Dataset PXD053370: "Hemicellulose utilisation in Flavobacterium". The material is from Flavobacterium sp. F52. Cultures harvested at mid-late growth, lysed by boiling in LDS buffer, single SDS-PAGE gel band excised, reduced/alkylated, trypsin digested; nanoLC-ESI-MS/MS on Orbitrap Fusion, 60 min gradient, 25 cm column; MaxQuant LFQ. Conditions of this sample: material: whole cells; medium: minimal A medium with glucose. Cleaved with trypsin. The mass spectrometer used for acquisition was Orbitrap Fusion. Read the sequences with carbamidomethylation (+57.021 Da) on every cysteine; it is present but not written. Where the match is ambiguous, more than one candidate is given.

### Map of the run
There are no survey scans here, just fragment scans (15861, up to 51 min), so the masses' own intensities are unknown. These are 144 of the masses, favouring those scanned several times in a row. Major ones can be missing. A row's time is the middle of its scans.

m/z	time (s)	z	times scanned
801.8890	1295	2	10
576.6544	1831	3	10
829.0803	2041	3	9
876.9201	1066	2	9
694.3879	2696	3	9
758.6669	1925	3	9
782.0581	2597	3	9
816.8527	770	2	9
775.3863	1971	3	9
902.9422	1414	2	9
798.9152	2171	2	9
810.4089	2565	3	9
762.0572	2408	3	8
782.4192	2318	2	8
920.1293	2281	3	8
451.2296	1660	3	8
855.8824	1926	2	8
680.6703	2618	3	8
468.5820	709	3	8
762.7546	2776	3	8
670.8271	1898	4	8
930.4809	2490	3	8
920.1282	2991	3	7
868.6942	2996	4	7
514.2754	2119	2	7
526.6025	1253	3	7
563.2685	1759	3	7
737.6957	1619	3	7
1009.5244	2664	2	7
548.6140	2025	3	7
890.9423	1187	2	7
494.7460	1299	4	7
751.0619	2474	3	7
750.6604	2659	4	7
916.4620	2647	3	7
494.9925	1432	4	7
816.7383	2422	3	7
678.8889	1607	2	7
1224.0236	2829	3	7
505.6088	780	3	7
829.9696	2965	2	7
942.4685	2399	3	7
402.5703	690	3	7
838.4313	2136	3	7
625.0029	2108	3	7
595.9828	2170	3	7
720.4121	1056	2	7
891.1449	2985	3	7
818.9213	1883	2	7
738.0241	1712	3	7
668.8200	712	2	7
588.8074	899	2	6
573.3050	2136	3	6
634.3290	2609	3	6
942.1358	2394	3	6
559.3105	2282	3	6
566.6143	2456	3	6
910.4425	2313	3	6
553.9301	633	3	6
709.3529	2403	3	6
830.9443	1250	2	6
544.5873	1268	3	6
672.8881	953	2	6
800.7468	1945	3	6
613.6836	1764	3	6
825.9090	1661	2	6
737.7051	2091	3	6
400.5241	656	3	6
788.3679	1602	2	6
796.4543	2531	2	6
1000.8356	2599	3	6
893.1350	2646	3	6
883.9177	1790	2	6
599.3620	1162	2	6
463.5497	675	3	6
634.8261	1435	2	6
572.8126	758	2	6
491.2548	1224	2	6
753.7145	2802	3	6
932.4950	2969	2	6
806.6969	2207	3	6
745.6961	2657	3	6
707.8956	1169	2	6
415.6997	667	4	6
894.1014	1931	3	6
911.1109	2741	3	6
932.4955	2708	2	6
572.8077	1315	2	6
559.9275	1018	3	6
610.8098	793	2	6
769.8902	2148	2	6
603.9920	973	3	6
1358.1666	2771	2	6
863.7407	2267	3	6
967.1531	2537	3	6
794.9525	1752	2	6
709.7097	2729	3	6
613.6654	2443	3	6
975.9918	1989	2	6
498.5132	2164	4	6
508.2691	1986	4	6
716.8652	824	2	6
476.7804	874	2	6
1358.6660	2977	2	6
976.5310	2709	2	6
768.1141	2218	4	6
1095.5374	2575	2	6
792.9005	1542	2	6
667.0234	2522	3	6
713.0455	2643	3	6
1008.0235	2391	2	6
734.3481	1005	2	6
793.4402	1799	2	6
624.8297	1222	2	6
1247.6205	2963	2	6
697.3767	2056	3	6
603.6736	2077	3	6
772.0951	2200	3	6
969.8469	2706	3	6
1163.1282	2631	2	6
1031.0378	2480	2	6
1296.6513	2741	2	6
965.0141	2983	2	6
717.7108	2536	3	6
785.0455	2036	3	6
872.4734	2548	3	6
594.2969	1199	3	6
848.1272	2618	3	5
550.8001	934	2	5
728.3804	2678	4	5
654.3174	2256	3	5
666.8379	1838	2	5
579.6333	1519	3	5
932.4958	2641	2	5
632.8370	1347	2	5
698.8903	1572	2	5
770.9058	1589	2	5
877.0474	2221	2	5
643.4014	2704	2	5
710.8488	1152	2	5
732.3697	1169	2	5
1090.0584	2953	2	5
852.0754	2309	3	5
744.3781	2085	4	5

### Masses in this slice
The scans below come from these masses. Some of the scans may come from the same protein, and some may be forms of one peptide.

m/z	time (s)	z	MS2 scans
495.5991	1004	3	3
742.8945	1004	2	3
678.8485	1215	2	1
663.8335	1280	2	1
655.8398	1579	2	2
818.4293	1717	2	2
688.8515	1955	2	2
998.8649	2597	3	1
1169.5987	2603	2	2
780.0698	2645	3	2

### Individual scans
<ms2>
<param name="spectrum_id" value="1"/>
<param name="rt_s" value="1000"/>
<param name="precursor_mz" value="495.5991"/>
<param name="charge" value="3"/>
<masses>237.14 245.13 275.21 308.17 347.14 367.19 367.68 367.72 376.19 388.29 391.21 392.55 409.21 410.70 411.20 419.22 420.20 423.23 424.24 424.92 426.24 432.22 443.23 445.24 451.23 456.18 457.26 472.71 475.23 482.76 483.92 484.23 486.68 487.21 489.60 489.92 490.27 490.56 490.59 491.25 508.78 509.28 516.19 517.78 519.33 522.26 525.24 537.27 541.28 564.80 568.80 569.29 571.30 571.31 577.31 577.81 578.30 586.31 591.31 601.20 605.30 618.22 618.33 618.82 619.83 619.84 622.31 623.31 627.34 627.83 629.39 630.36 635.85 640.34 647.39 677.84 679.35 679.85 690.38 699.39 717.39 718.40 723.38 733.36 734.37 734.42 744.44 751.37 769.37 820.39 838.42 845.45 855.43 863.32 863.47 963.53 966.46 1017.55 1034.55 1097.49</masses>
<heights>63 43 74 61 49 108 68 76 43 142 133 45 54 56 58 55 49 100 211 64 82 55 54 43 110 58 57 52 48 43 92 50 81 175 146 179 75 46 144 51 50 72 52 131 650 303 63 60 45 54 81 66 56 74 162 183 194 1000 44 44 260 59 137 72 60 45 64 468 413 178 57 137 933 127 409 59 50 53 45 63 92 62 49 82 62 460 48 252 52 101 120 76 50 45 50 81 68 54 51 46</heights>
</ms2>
Candidate sequences: {"DVVHATQAQM(ox)LKK": 0.99}
Peak assignments: 586.31 -> y10++, 635.85 -> y11++, 623.31 -> b6, 734.42 -> y6, 627.34 -> y11-NH3++, 522.26 -> b5, 605.30 -> b6-H2O, 751.37 -> b7, 424.24 -> y11+++, 578.30 -> y10-NH3++ isotope, 577.81 -> y10-NH3++, 489.92 -> precursor-NH3+++, 577.31 -> y10-H2O++, 489.60 -> precursor-H2O+++, 388.29 -> y3, 517.78 -> y9++, 451.23 -> b4, 367.19 -> b7-H2O++, 423.23 -> y7-NH3++, 717.39 -> y6-NH3, 733.36 -> b7-H2O, 963.53 -> y8, 845.45 -> y7-NH3, 367.72 -> y6++, 275.21 -> y2, 509.28 -> y9-NH3++, 367.68 -> b7-NH3++, 308.17 -> int. VHA, 457.26 -> y12+++, 1017.55 -> y9-NH3, 1034.55 -> y9, 508.78 -> y9-H2O++, 347.14 -> int. AQM(ox), 723.38 -> a7, 1097.49 -> b10, 376.19 -> b7++

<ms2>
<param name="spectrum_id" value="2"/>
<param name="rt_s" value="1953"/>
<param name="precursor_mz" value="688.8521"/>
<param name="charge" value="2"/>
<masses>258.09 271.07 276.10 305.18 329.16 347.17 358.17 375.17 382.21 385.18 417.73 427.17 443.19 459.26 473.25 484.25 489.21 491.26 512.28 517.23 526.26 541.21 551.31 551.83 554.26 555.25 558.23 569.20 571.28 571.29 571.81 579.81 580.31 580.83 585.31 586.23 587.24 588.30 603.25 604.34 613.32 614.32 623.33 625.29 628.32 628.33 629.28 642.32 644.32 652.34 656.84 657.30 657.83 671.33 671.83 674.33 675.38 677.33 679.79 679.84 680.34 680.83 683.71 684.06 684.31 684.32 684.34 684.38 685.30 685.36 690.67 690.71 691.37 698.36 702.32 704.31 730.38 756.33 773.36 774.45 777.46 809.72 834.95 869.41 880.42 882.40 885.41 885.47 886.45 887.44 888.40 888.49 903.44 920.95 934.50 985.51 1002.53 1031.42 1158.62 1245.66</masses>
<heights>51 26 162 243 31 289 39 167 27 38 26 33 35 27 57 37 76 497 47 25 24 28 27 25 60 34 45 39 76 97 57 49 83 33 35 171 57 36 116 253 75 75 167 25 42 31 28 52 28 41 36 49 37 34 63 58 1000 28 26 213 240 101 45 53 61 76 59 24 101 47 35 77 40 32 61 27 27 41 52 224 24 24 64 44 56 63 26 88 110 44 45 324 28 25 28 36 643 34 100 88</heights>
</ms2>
Candidate sequences: {"MSGVNNVALWTGK": 0.99}
Peak assignments: 675.38 -> y6, 1002.53 -> y9, 491.26 -> y4, 888.49 -> y8, 347.17 -> a4, 604.34 -> y5, 305.18 -> y3, 680.34 -> precursor-NH3++, 774.45 -> y7, 679.84 -> precursor-H2O++, 586.23 -> b6-NH3, 375.17 -> b4, 623.33 -> y12++, 276.10 -> b3, 603.25 -> b6, 685.30 -> b7-NH3, 1158.62 -> y11, 571.29 -> y11-NH3++, 1245.66 -> y12, 489.21 -> b5, 614.32 -> y12-H2O++, 684.31 -> b7-H2O, 702.32 -> b7, 674.33 -> a7, 473.25 -> y4-H2O, 773.36 -> b8, 258.09 -> b3-H2O, 579.81 -> y11++, 869.41 -> b9-NH3, 756.33 -> b8-NH3, 358.17 -> int. SGVN, 385.18 -> int. GVNN, 985.51 -> y9-NH3, 551.31 -> y10++

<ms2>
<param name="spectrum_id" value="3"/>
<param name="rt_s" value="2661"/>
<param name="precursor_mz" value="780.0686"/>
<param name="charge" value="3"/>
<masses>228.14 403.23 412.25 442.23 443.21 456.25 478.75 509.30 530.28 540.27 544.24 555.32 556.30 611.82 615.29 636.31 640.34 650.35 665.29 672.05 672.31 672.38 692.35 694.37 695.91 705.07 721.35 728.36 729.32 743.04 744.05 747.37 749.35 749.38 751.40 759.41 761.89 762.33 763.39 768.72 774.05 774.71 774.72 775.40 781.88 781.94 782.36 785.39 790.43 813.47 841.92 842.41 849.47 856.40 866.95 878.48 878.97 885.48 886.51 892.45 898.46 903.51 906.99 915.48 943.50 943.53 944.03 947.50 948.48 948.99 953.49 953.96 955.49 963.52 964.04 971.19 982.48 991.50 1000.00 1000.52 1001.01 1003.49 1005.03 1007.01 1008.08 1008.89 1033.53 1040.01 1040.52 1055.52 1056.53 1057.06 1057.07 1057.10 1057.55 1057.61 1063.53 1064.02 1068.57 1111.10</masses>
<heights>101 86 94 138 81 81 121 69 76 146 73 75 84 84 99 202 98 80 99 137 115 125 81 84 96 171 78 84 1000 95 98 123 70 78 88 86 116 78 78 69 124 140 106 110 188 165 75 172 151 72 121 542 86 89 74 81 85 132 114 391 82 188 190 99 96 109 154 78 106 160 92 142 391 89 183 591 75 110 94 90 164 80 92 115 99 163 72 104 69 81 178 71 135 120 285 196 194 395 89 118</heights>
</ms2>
Candidate sequences: {"VLNDITIDEWAIIIGGDSHTR": 0.99}
Peak assignments: 729.32 -> y7, 842.41 -> y8, 892.45 -> y16++, 955.49 -> y9, 1063.53 -> y19++, 785.39 -> y14++, 948.99 -> y17++, 442.23 -> b4, 841.92 -> y15++, 672.31 -> y6, 615.29 -> y5, 1068.57 -> y10, 456.25 -> int. LNDI, 555.32 -> b5

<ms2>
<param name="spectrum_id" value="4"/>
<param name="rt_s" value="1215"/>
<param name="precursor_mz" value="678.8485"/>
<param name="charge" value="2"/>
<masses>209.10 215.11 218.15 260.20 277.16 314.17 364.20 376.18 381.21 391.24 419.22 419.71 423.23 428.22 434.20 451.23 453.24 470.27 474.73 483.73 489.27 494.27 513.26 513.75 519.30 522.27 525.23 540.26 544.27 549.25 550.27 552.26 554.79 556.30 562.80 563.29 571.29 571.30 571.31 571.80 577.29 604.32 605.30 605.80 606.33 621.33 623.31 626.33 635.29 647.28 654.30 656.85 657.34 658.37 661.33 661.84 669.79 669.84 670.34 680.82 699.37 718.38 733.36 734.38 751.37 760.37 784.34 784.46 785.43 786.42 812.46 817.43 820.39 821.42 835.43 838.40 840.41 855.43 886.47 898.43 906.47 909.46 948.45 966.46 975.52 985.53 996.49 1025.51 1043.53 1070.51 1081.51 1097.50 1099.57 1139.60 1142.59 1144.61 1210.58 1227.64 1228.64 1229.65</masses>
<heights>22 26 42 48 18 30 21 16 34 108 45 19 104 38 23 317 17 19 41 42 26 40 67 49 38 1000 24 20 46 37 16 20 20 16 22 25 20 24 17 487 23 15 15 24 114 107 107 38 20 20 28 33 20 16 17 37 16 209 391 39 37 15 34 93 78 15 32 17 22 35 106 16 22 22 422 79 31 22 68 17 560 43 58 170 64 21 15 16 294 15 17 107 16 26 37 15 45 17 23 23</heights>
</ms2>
Compared with scan 1, this peptide measures about 128.09 Da lighter. Recurring here: scan 1's b4, b5, b6, b7, b7++ and b10. Moved by the same mass, divided by the ion's charge: that scan's y3 to 260.20 (y2 here), y6 to 606.33 (y5 here), y8 to 835.43 (y7 here), y9 to 906.47 (y8 here), y11++ to 571.80 (y10++ here).
Candidate sequences: {"DVVHATQAQM(ox)LK": 0.99}
Peak assignments: 522.27 -> b5, 906.47 -> y8, 571.80 -> y10++, 835.43 -> y7, 670.34 -> precursor-NH3++, 451.23 -> b4, 1043.53 -> y9, 669.84 -> precursor-H2O++, 606.33 -> y5, 623.31 -> b6, 1097.50 -> b10, 621.33 -> y11++, 423.23 -> a4, 751.37 -> b7, 513.26 -> y9-H2O++, 513.75 -> y9-NH3++, 260.20 -> y2, 1210.58 -> b11, 494.27 -> a5, 1142.59 -> y10, 549.25 -> b10++, 733.36 -> b7-H2O, 314.17 -> b3, 563.29 -> y10-NH3++, 605.80 -> b11++, 562.80 -> y10-H2O++, 376.18 -> b7++, 817.43 -> y7-H2O, 1025.51 -> y9-H2O, 605.30 -> b6-H2O
Looks chimeric with: KGANVTQLYYAK/2 at m/z 678.37, with 381.21 -> y3, 470.27 -> b5, 544.27 -> y4, 571.31 -> b6, 699.37 -> b7, 812.46 -> b8, 886.47 -> y7, 975.52 -> b9, 985.53 -> y8, 1099.57 -> y9, 1227.64 -> y11

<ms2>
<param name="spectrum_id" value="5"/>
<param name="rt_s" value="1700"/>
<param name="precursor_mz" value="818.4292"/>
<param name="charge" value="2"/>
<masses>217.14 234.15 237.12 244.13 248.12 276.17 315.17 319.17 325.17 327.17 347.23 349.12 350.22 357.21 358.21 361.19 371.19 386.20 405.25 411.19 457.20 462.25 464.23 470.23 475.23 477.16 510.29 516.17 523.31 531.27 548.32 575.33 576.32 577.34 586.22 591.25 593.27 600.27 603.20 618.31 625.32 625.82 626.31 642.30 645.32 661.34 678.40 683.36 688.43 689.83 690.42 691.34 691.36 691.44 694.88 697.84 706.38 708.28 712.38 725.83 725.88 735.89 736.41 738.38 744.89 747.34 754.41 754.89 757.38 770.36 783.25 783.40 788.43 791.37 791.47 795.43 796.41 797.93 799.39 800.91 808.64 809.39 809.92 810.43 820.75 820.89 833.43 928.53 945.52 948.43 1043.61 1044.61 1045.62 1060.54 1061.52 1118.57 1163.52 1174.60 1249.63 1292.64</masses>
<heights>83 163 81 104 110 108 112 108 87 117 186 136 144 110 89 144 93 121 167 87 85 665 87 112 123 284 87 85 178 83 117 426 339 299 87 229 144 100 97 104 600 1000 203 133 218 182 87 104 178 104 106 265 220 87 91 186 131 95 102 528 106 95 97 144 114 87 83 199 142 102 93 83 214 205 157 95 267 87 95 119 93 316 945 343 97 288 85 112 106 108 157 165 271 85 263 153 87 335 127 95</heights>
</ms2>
Candidate sequences: {"KLYNGDQELIDLSK": 0.50, "KLYNGDQELIDISK": 0.50}
Peak assignments (top candidate): 809.92 -> precursor-NH3++, 462.25 -> y4, 575.33 -> y5, 576.32 -> b5, 1174.60 -> b10, 691.34 -> b6, 1061.52 -> b9, 645.32 -> b11++, 347.23 -> y3, 697.84 -> y12++, 688.43 -> y6, 405.25 -> b3, 234.15 -> y2, 548.32 -> a5, 948.43 -> b8, 945.52 -> y8, 371.19 -> int. QEL, 1060.54 -> y9, 531.27 -> b9++

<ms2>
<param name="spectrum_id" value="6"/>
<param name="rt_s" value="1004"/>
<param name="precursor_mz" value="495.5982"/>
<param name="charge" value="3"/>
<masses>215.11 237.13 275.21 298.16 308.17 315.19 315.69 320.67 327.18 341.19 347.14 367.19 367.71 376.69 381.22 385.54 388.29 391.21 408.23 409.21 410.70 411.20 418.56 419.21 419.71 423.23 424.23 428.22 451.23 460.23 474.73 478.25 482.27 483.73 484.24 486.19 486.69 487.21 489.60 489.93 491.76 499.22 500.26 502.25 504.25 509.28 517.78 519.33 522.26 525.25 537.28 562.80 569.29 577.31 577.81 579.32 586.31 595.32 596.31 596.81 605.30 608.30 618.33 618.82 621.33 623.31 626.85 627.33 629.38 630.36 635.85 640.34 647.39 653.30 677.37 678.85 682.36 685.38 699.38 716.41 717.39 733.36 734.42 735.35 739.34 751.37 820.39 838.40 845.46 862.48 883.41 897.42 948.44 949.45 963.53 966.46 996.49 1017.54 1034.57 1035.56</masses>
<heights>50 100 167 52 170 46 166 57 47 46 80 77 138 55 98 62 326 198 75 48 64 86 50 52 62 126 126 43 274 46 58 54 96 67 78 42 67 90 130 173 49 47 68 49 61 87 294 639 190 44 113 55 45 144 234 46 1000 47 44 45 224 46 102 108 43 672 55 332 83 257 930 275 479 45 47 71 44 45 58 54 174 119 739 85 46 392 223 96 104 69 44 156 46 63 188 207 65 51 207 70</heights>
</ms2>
The same precursor as scan 1 and at about the same time. The peaks in common include that scan's y6, y6++, y8, y9, y9++, y10++, y11++ and y11+++.
Candidate sequences: {"DVVHATQAQM(ox)LKK": 0.99}
Peak assignments: 586.31 -> y10++, 635.85 -> y11++, 734.42 -> y6, 623.31 -> b6, 751.37 -> b7, 627.33 -> y11-NH3++, 388.29 -> y3, 517.78 -> y9++, 451.23 -> b4, 605.30 -> b6-H2O, 1034.57 -> y9, 391.21 -> y10+++, 522.26 -> b5, 963.53 -> y8, 717.39 -> y6-NH3, 489.93 -> precursor-H2O+++ isotope, 577.31 -> y10-H2O++, 367.71 -> y6++, 489.60 -> precursor-H2O+++, 423.23 -> y7-NH3++, 424.23 -> y11+++, 733.36 -> b7-H2O, 237.13 -> int. VH, 482.27 -> y8++, 347.14 -> int. AQM(ox), 367.19 -> b7-H2O++, 862.48 -> y7, 504.25 -> b5-H2O, 626.85 -> y11-H2O++, 409.21 -> int. VHAT, 685.38 -> y12++

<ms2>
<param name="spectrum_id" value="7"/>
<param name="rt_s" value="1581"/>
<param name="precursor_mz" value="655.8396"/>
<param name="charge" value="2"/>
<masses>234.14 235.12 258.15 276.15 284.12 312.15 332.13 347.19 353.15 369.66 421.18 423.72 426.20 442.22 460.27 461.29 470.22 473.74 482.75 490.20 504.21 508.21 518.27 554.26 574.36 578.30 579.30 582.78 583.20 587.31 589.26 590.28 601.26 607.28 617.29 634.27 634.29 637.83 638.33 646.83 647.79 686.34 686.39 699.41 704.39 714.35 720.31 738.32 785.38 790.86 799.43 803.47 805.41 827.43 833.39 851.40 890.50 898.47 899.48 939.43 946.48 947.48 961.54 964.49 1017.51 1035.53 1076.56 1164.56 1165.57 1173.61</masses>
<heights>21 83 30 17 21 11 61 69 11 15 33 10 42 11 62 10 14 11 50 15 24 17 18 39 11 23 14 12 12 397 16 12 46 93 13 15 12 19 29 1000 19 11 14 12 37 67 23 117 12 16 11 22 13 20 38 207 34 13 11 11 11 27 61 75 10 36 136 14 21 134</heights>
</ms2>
Candidate sequences: {"HPDASVMLIAEK": 0.99}
Peak assignments: 646.83 -> precursor-H2O++, 587.31 -> y11++, 851.40 -> b8, 1076.56 -> y10, 1173.61 -> y11, 738.32 -> b7, 607.28 -> b6, 235.12 -> b2, 964.49 -> b9, 347.19 -> y3, 460.27 -> y4, 332.13 -> b3-H2O, 961.54 -> y9, 482.75 -> b9++, 601.26 -> int. PDASVM, 426.20 -> b8++, 833.39 -> b8-H2O, 704.39 -> y6, 1035.53 -> b10, 890.50 -> y8, 421.18 -> b4, 258.15 -> y2-H2O, 720.31 -> b7-H2O, 578.30 -> y11-H2O++, 803.47 -> y7, 284.12 -> int. PDA, 518.27 -> b10++, 508.21 -> b5, 276.15 -> y2, 589.26 -> b6-H2O, 490.20 -> b5-H2O, 369.66 -> b7++, 1164.56 -> b11, 686.39 -> y6-H2O, 470.22 -> int. PDASV, 582.78 -> b11++, 473.74 -> b9-H2O++, 946.48 -> b9-H2O, 1017.51 -> b10-H2O

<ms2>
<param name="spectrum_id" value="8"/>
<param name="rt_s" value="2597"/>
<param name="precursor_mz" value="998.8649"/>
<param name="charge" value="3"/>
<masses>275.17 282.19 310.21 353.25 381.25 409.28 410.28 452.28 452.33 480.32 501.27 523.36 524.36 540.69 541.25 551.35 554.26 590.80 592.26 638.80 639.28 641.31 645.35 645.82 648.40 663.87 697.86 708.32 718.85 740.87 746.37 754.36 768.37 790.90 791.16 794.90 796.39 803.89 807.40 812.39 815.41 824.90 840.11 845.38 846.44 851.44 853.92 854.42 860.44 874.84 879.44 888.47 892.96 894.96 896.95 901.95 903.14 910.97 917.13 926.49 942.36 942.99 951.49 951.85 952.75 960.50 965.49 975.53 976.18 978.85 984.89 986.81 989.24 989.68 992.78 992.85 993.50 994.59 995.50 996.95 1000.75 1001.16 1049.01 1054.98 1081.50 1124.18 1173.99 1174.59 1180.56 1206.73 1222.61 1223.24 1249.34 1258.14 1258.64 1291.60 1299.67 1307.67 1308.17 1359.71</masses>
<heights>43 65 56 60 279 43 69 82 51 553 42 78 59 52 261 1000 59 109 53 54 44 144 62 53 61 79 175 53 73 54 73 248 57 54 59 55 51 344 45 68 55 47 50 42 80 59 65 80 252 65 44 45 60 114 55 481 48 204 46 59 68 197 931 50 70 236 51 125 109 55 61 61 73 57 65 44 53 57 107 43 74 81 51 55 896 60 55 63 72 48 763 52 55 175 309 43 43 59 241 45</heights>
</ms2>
Candidate sequences: {"APLVVAPPTYNIVDELKAEGDWEVLQK": 0.90}
Peak assignments: 551.35 -> b6, 1222.61 -> y21++, 480.32 -> b5, 1258.64 -> y22++ isotope, 381.25 -> b4, 1258.14 -> y22++, 523.36 -> a6, 282.19 -> b3, 1174.59 -> y10, 648.40 -> b7, 353.25 -> a4, 1307.67 -> y23++, 310.21 -> int. PLV, 993.50 -> y17++, 992.85 -> precursor-H2O+++, 275.17 -> y2

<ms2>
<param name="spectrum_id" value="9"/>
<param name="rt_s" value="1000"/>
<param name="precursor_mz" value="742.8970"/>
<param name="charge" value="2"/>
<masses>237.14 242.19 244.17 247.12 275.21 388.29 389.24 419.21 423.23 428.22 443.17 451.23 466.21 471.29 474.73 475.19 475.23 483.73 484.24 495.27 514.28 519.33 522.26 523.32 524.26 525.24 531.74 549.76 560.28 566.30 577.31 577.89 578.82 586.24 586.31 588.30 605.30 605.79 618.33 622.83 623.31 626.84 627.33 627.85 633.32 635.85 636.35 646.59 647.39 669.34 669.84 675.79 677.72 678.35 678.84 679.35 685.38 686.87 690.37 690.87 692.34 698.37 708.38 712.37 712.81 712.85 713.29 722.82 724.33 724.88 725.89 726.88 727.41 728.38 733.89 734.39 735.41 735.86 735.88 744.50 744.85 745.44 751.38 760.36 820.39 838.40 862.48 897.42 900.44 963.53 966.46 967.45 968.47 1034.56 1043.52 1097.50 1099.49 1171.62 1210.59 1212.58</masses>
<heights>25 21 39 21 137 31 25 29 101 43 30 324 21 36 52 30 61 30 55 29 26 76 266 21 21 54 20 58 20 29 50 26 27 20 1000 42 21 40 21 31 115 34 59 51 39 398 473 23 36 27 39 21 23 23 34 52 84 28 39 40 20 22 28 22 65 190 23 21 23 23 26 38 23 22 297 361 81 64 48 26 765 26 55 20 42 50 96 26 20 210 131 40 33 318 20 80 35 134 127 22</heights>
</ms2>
The same neutral mass as scan 1, in a different charge state and at about the same time. Recurring here: scan 1's b6, b10, y2, y3, y8, y9, y10++ and y11++.
Candidate sequences: {"DVVHATQAQM(ox)LKK": 0.99}
Peak assignments: 586.31 -> y10++, 636.35 -> y11++ isotope, 635.85 -> y11++, 734.39 -> precursor-NH3++, 451.23 -> b4, 1034.56 -> y9, 733.89 -> precursor-H2O++, 522.26 -> b5, 963.53 -> y8, 275.21 -> y2, 1171.62 -> y10, 1210.59 -> b11, 623.31 -> b6, 423.23 -> y7-NH3++, 862.48 -> y7, 685.38 -> y12++, 1097.50 -> b10, 627.33 -> y11-NH3++, 577.31 -> y10-H2O++, 605.79 -> b11++, 669.84 -> b12++, 626.84 -> y11-H2O++, 388.29 -> y3, 475.19 -> int. QAQM(ox), 605.30 -> b6-H2O

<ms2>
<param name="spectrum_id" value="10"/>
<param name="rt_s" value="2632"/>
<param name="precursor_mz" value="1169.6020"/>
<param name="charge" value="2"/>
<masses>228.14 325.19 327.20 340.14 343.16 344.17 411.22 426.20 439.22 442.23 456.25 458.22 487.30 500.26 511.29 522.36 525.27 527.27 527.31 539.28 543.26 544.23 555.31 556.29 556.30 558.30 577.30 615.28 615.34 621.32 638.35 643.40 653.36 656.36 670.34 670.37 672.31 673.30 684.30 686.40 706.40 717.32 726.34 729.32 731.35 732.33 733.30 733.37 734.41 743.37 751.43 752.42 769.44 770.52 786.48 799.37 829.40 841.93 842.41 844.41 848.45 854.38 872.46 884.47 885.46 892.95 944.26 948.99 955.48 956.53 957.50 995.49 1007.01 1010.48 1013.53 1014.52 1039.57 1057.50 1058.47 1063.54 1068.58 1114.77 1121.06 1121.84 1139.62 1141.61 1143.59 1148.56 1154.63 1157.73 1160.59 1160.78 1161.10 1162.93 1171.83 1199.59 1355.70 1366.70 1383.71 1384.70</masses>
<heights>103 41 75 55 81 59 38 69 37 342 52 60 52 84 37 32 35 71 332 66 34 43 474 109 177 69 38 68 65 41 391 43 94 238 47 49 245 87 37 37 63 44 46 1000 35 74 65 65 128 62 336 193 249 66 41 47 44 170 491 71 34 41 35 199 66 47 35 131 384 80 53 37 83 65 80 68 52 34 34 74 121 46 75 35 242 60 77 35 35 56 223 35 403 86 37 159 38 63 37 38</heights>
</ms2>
Same neutral mass as scan 3, in a different charge state and at about the same time. The peaks in common include that scan's y6, y7, y8, y9, y10, y15++, y17++ and y19++.
Candidate sequences: {"VLNDITIDEWAIIIGGDSHTR": 0.99}
Peak assignments: 729.32 -> y7, 842.41 -> y8, 555.31 -> b5, 1161.10 -> precursor-NH3++, 638.35 -> b6-H2O, 955.48 -> y9, 442.23 -> b4, 751.43 -> b7-H2O, 769.44 -> b7, 672.31 -> y6, 1139.62 -> y11, 656.36 -> b6, 1160.59 -> precursor-H2O++, 884.47 -> b8, 752.42 -> b7-NH3, 841.93 -> y15++, 1199.59 -> b10, 948.99 -> y17++, 1068.58 -> y10, 500.26 -> y4, 343.16 -> int. LND, 1013.53 -> b9, 327.20 -> b3, 1063.54 -> y19++, 615.28 -> y5, 1366.70 -> b12-NH3, 995.49 -> b9-H2O, 1383.71 -> b12

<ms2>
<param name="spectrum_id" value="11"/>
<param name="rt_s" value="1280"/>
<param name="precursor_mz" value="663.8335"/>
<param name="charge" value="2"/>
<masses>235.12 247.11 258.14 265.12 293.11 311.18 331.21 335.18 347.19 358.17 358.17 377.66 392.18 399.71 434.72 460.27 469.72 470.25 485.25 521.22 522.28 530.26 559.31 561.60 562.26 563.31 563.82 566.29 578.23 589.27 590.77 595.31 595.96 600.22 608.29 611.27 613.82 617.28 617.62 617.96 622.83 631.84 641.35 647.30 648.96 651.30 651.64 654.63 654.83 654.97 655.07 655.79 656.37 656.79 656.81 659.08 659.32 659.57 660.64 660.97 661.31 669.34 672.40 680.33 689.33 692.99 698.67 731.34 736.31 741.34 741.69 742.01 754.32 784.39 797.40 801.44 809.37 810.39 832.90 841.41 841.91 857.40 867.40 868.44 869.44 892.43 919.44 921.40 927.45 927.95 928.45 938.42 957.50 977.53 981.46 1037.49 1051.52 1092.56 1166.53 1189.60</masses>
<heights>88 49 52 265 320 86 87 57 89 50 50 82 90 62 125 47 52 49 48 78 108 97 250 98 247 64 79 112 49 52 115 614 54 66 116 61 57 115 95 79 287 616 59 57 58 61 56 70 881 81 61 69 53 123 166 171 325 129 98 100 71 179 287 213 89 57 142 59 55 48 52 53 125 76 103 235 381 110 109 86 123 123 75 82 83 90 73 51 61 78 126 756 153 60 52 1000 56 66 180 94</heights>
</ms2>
Relative to scan 7, this peptide measures about 15.99 Da heavier. Recurring here: scan 7's b2, y3 and y4. Shifted by that mass, divided by the ion's charge: that scan's b7++ to 377.66, b8 to 867.40, b10 to 1051.52, y9 to 977.53, y10 to 1092.56.
Candidate sequences: {"HPDASVM(ox)LIAEK": 0.90}
Peak assignments: 654.83 -> precursor-H2O++, 631.84 -> precursor-CH4SO++, 595.31 -> y11++, 801.44 -> y7-H2O, 754.32 -> b7, 1189.60 -> y11, 347.19 -> y3, 235.12 -> b2, 377.66 -> b7++, 563.82 -> y11-CH4SO++ isotope, 867.40 -> b8, 1092.56 -> y10, 563.31 -> y11-CH4SO++, 977.53 -> y9, 1051.52 -> b10, 736.31 -> b7-H2O, 258.14 -> y2-H2O, 589.27 -> b6-H2O, 460.27 -> y4

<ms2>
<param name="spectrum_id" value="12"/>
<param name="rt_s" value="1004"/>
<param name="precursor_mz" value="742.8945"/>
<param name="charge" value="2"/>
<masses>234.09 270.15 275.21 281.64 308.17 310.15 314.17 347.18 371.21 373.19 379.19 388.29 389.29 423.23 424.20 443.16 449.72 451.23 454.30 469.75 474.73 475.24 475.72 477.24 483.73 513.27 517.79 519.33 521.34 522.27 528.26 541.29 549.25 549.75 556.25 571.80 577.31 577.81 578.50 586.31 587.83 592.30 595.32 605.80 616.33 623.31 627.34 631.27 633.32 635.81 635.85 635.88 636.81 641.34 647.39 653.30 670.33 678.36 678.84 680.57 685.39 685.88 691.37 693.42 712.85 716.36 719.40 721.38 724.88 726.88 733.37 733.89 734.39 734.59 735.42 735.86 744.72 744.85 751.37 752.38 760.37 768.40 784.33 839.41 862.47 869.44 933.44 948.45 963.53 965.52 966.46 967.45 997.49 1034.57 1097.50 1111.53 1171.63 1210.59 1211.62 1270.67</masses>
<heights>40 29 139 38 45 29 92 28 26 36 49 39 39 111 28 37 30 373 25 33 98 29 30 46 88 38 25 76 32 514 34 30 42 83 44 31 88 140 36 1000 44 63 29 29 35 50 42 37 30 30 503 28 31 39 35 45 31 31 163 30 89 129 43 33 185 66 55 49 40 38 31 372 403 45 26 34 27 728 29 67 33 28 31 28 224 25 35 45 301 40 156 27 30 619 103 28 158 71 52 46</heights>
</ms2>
Same neutral mass as scan 1, in a different charge state and at about the same time. The peaks in common include scan 1's b10, y2, y3, y8, y9, y9++, y10++ and y11++.
Candidate sequences: {"DVVHATQAQM(ox)LKK": 0.99}
Peak assignments: 586.31 -> y10++, 1034.57 -> y9, 522.27 -> b5, 635.85 -> y11++, 734.39 -> precursor-NH3++, 451.23 -> b4, 733.89 -> precursor-H2O++, 963.53 -> y8, 862.47 -> y7, 1171.63 -> y10, 577.81 -> y10-NH3++, 275.21 -> y2, 423.23 -> y7-NH3++, 1097.50 -> b10, 314.17 -> b3, 685.39 -> y12++, 577.31 -> y10-H2O++, 1210.59 -> b11, 623.31 -> b6, 1270.67 -> y11, 308.17 -> int. VHA, 549.25 -> b10++, 627.34 -> y11-NH3++, 388.29 -> y3, 933.44 -> b9-NH3, 733.37 -> b7-H2O, 310.15 -> int. HAT, 595.32 -> a6, 605.80 -> b11++, 751.37 -> b7, 517.79 -> y9++

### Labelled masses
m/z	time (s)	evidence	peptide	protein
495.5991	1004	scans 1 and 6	DVVHATQAQM(ox)LKK	Bifunctional aconitate hydratase 2/2-methylisocitrate dehydratase (A0A444W1I3)
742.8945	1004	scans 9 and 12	DVVHATQAQM(ox)LKK	Bifunctional aconitate hydratase 2/2-methylisocitrate dehydratase (A0A444W1I3)
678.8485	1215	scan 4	DVVHATQAQM(ox)LK	Bifunctional aconitate hydratase 2/2-methylisocitrate dehydratase (A0A444W1I3)
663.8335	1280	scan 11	HPDASVM(ox)LIAEK	Bifunctional aconitate hydratase 2/2-methylisocitrate dehydratase (A0A444W1I3)
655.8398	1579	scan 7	HPDASVMLIAEK	Bifunctional aconitate hydratase 2/2-methylisocitrate dehydratase (A0A444W1I3)
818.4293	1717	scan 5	KLYNGDQELIDLSK (I or L uncertain)	a variant or close relative of Bifunctional aconitate hydratase 2/2-methylisocitrate dehydratase (A0A444W1I3)
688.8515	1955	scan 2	MSGVNNVALWTGK	Bifunctional aconitate hydratase 2/2-methylisocitrate dehydratase (A0A444W1I3)
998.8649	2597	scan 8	APLVVAPPTYNIVDELKAEGDWEVLQK	a variant or close relative of Bifunctional aconitate hydratase 2/2-methylisocitrate dehydratase (A0A444W1I3)
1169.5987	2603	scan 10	VLNDITIDEWAIIIGGDSHTR	Bifunctional aconitate hydratase 2/2-methylisocitrate dehydratase (A0A444W1I3)
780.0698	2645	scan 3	VLNDITIDEWAIIIGGDSHTR	Bifunctional aconitate hydratase 2/2-methylisocitrate dehydratase (A0A444W1I3)

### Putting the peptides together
- Scans 1, 2, 3, 4, 5, 6, 7, 8, 9, 10, 11 and 12: 7 peptides of Bifunctional aconitate hydratase 2/2-methylisocitrate dehydratase (NU08_1187, A0A444W1I3, Flavobacterium anhuiense) or of its close relatives.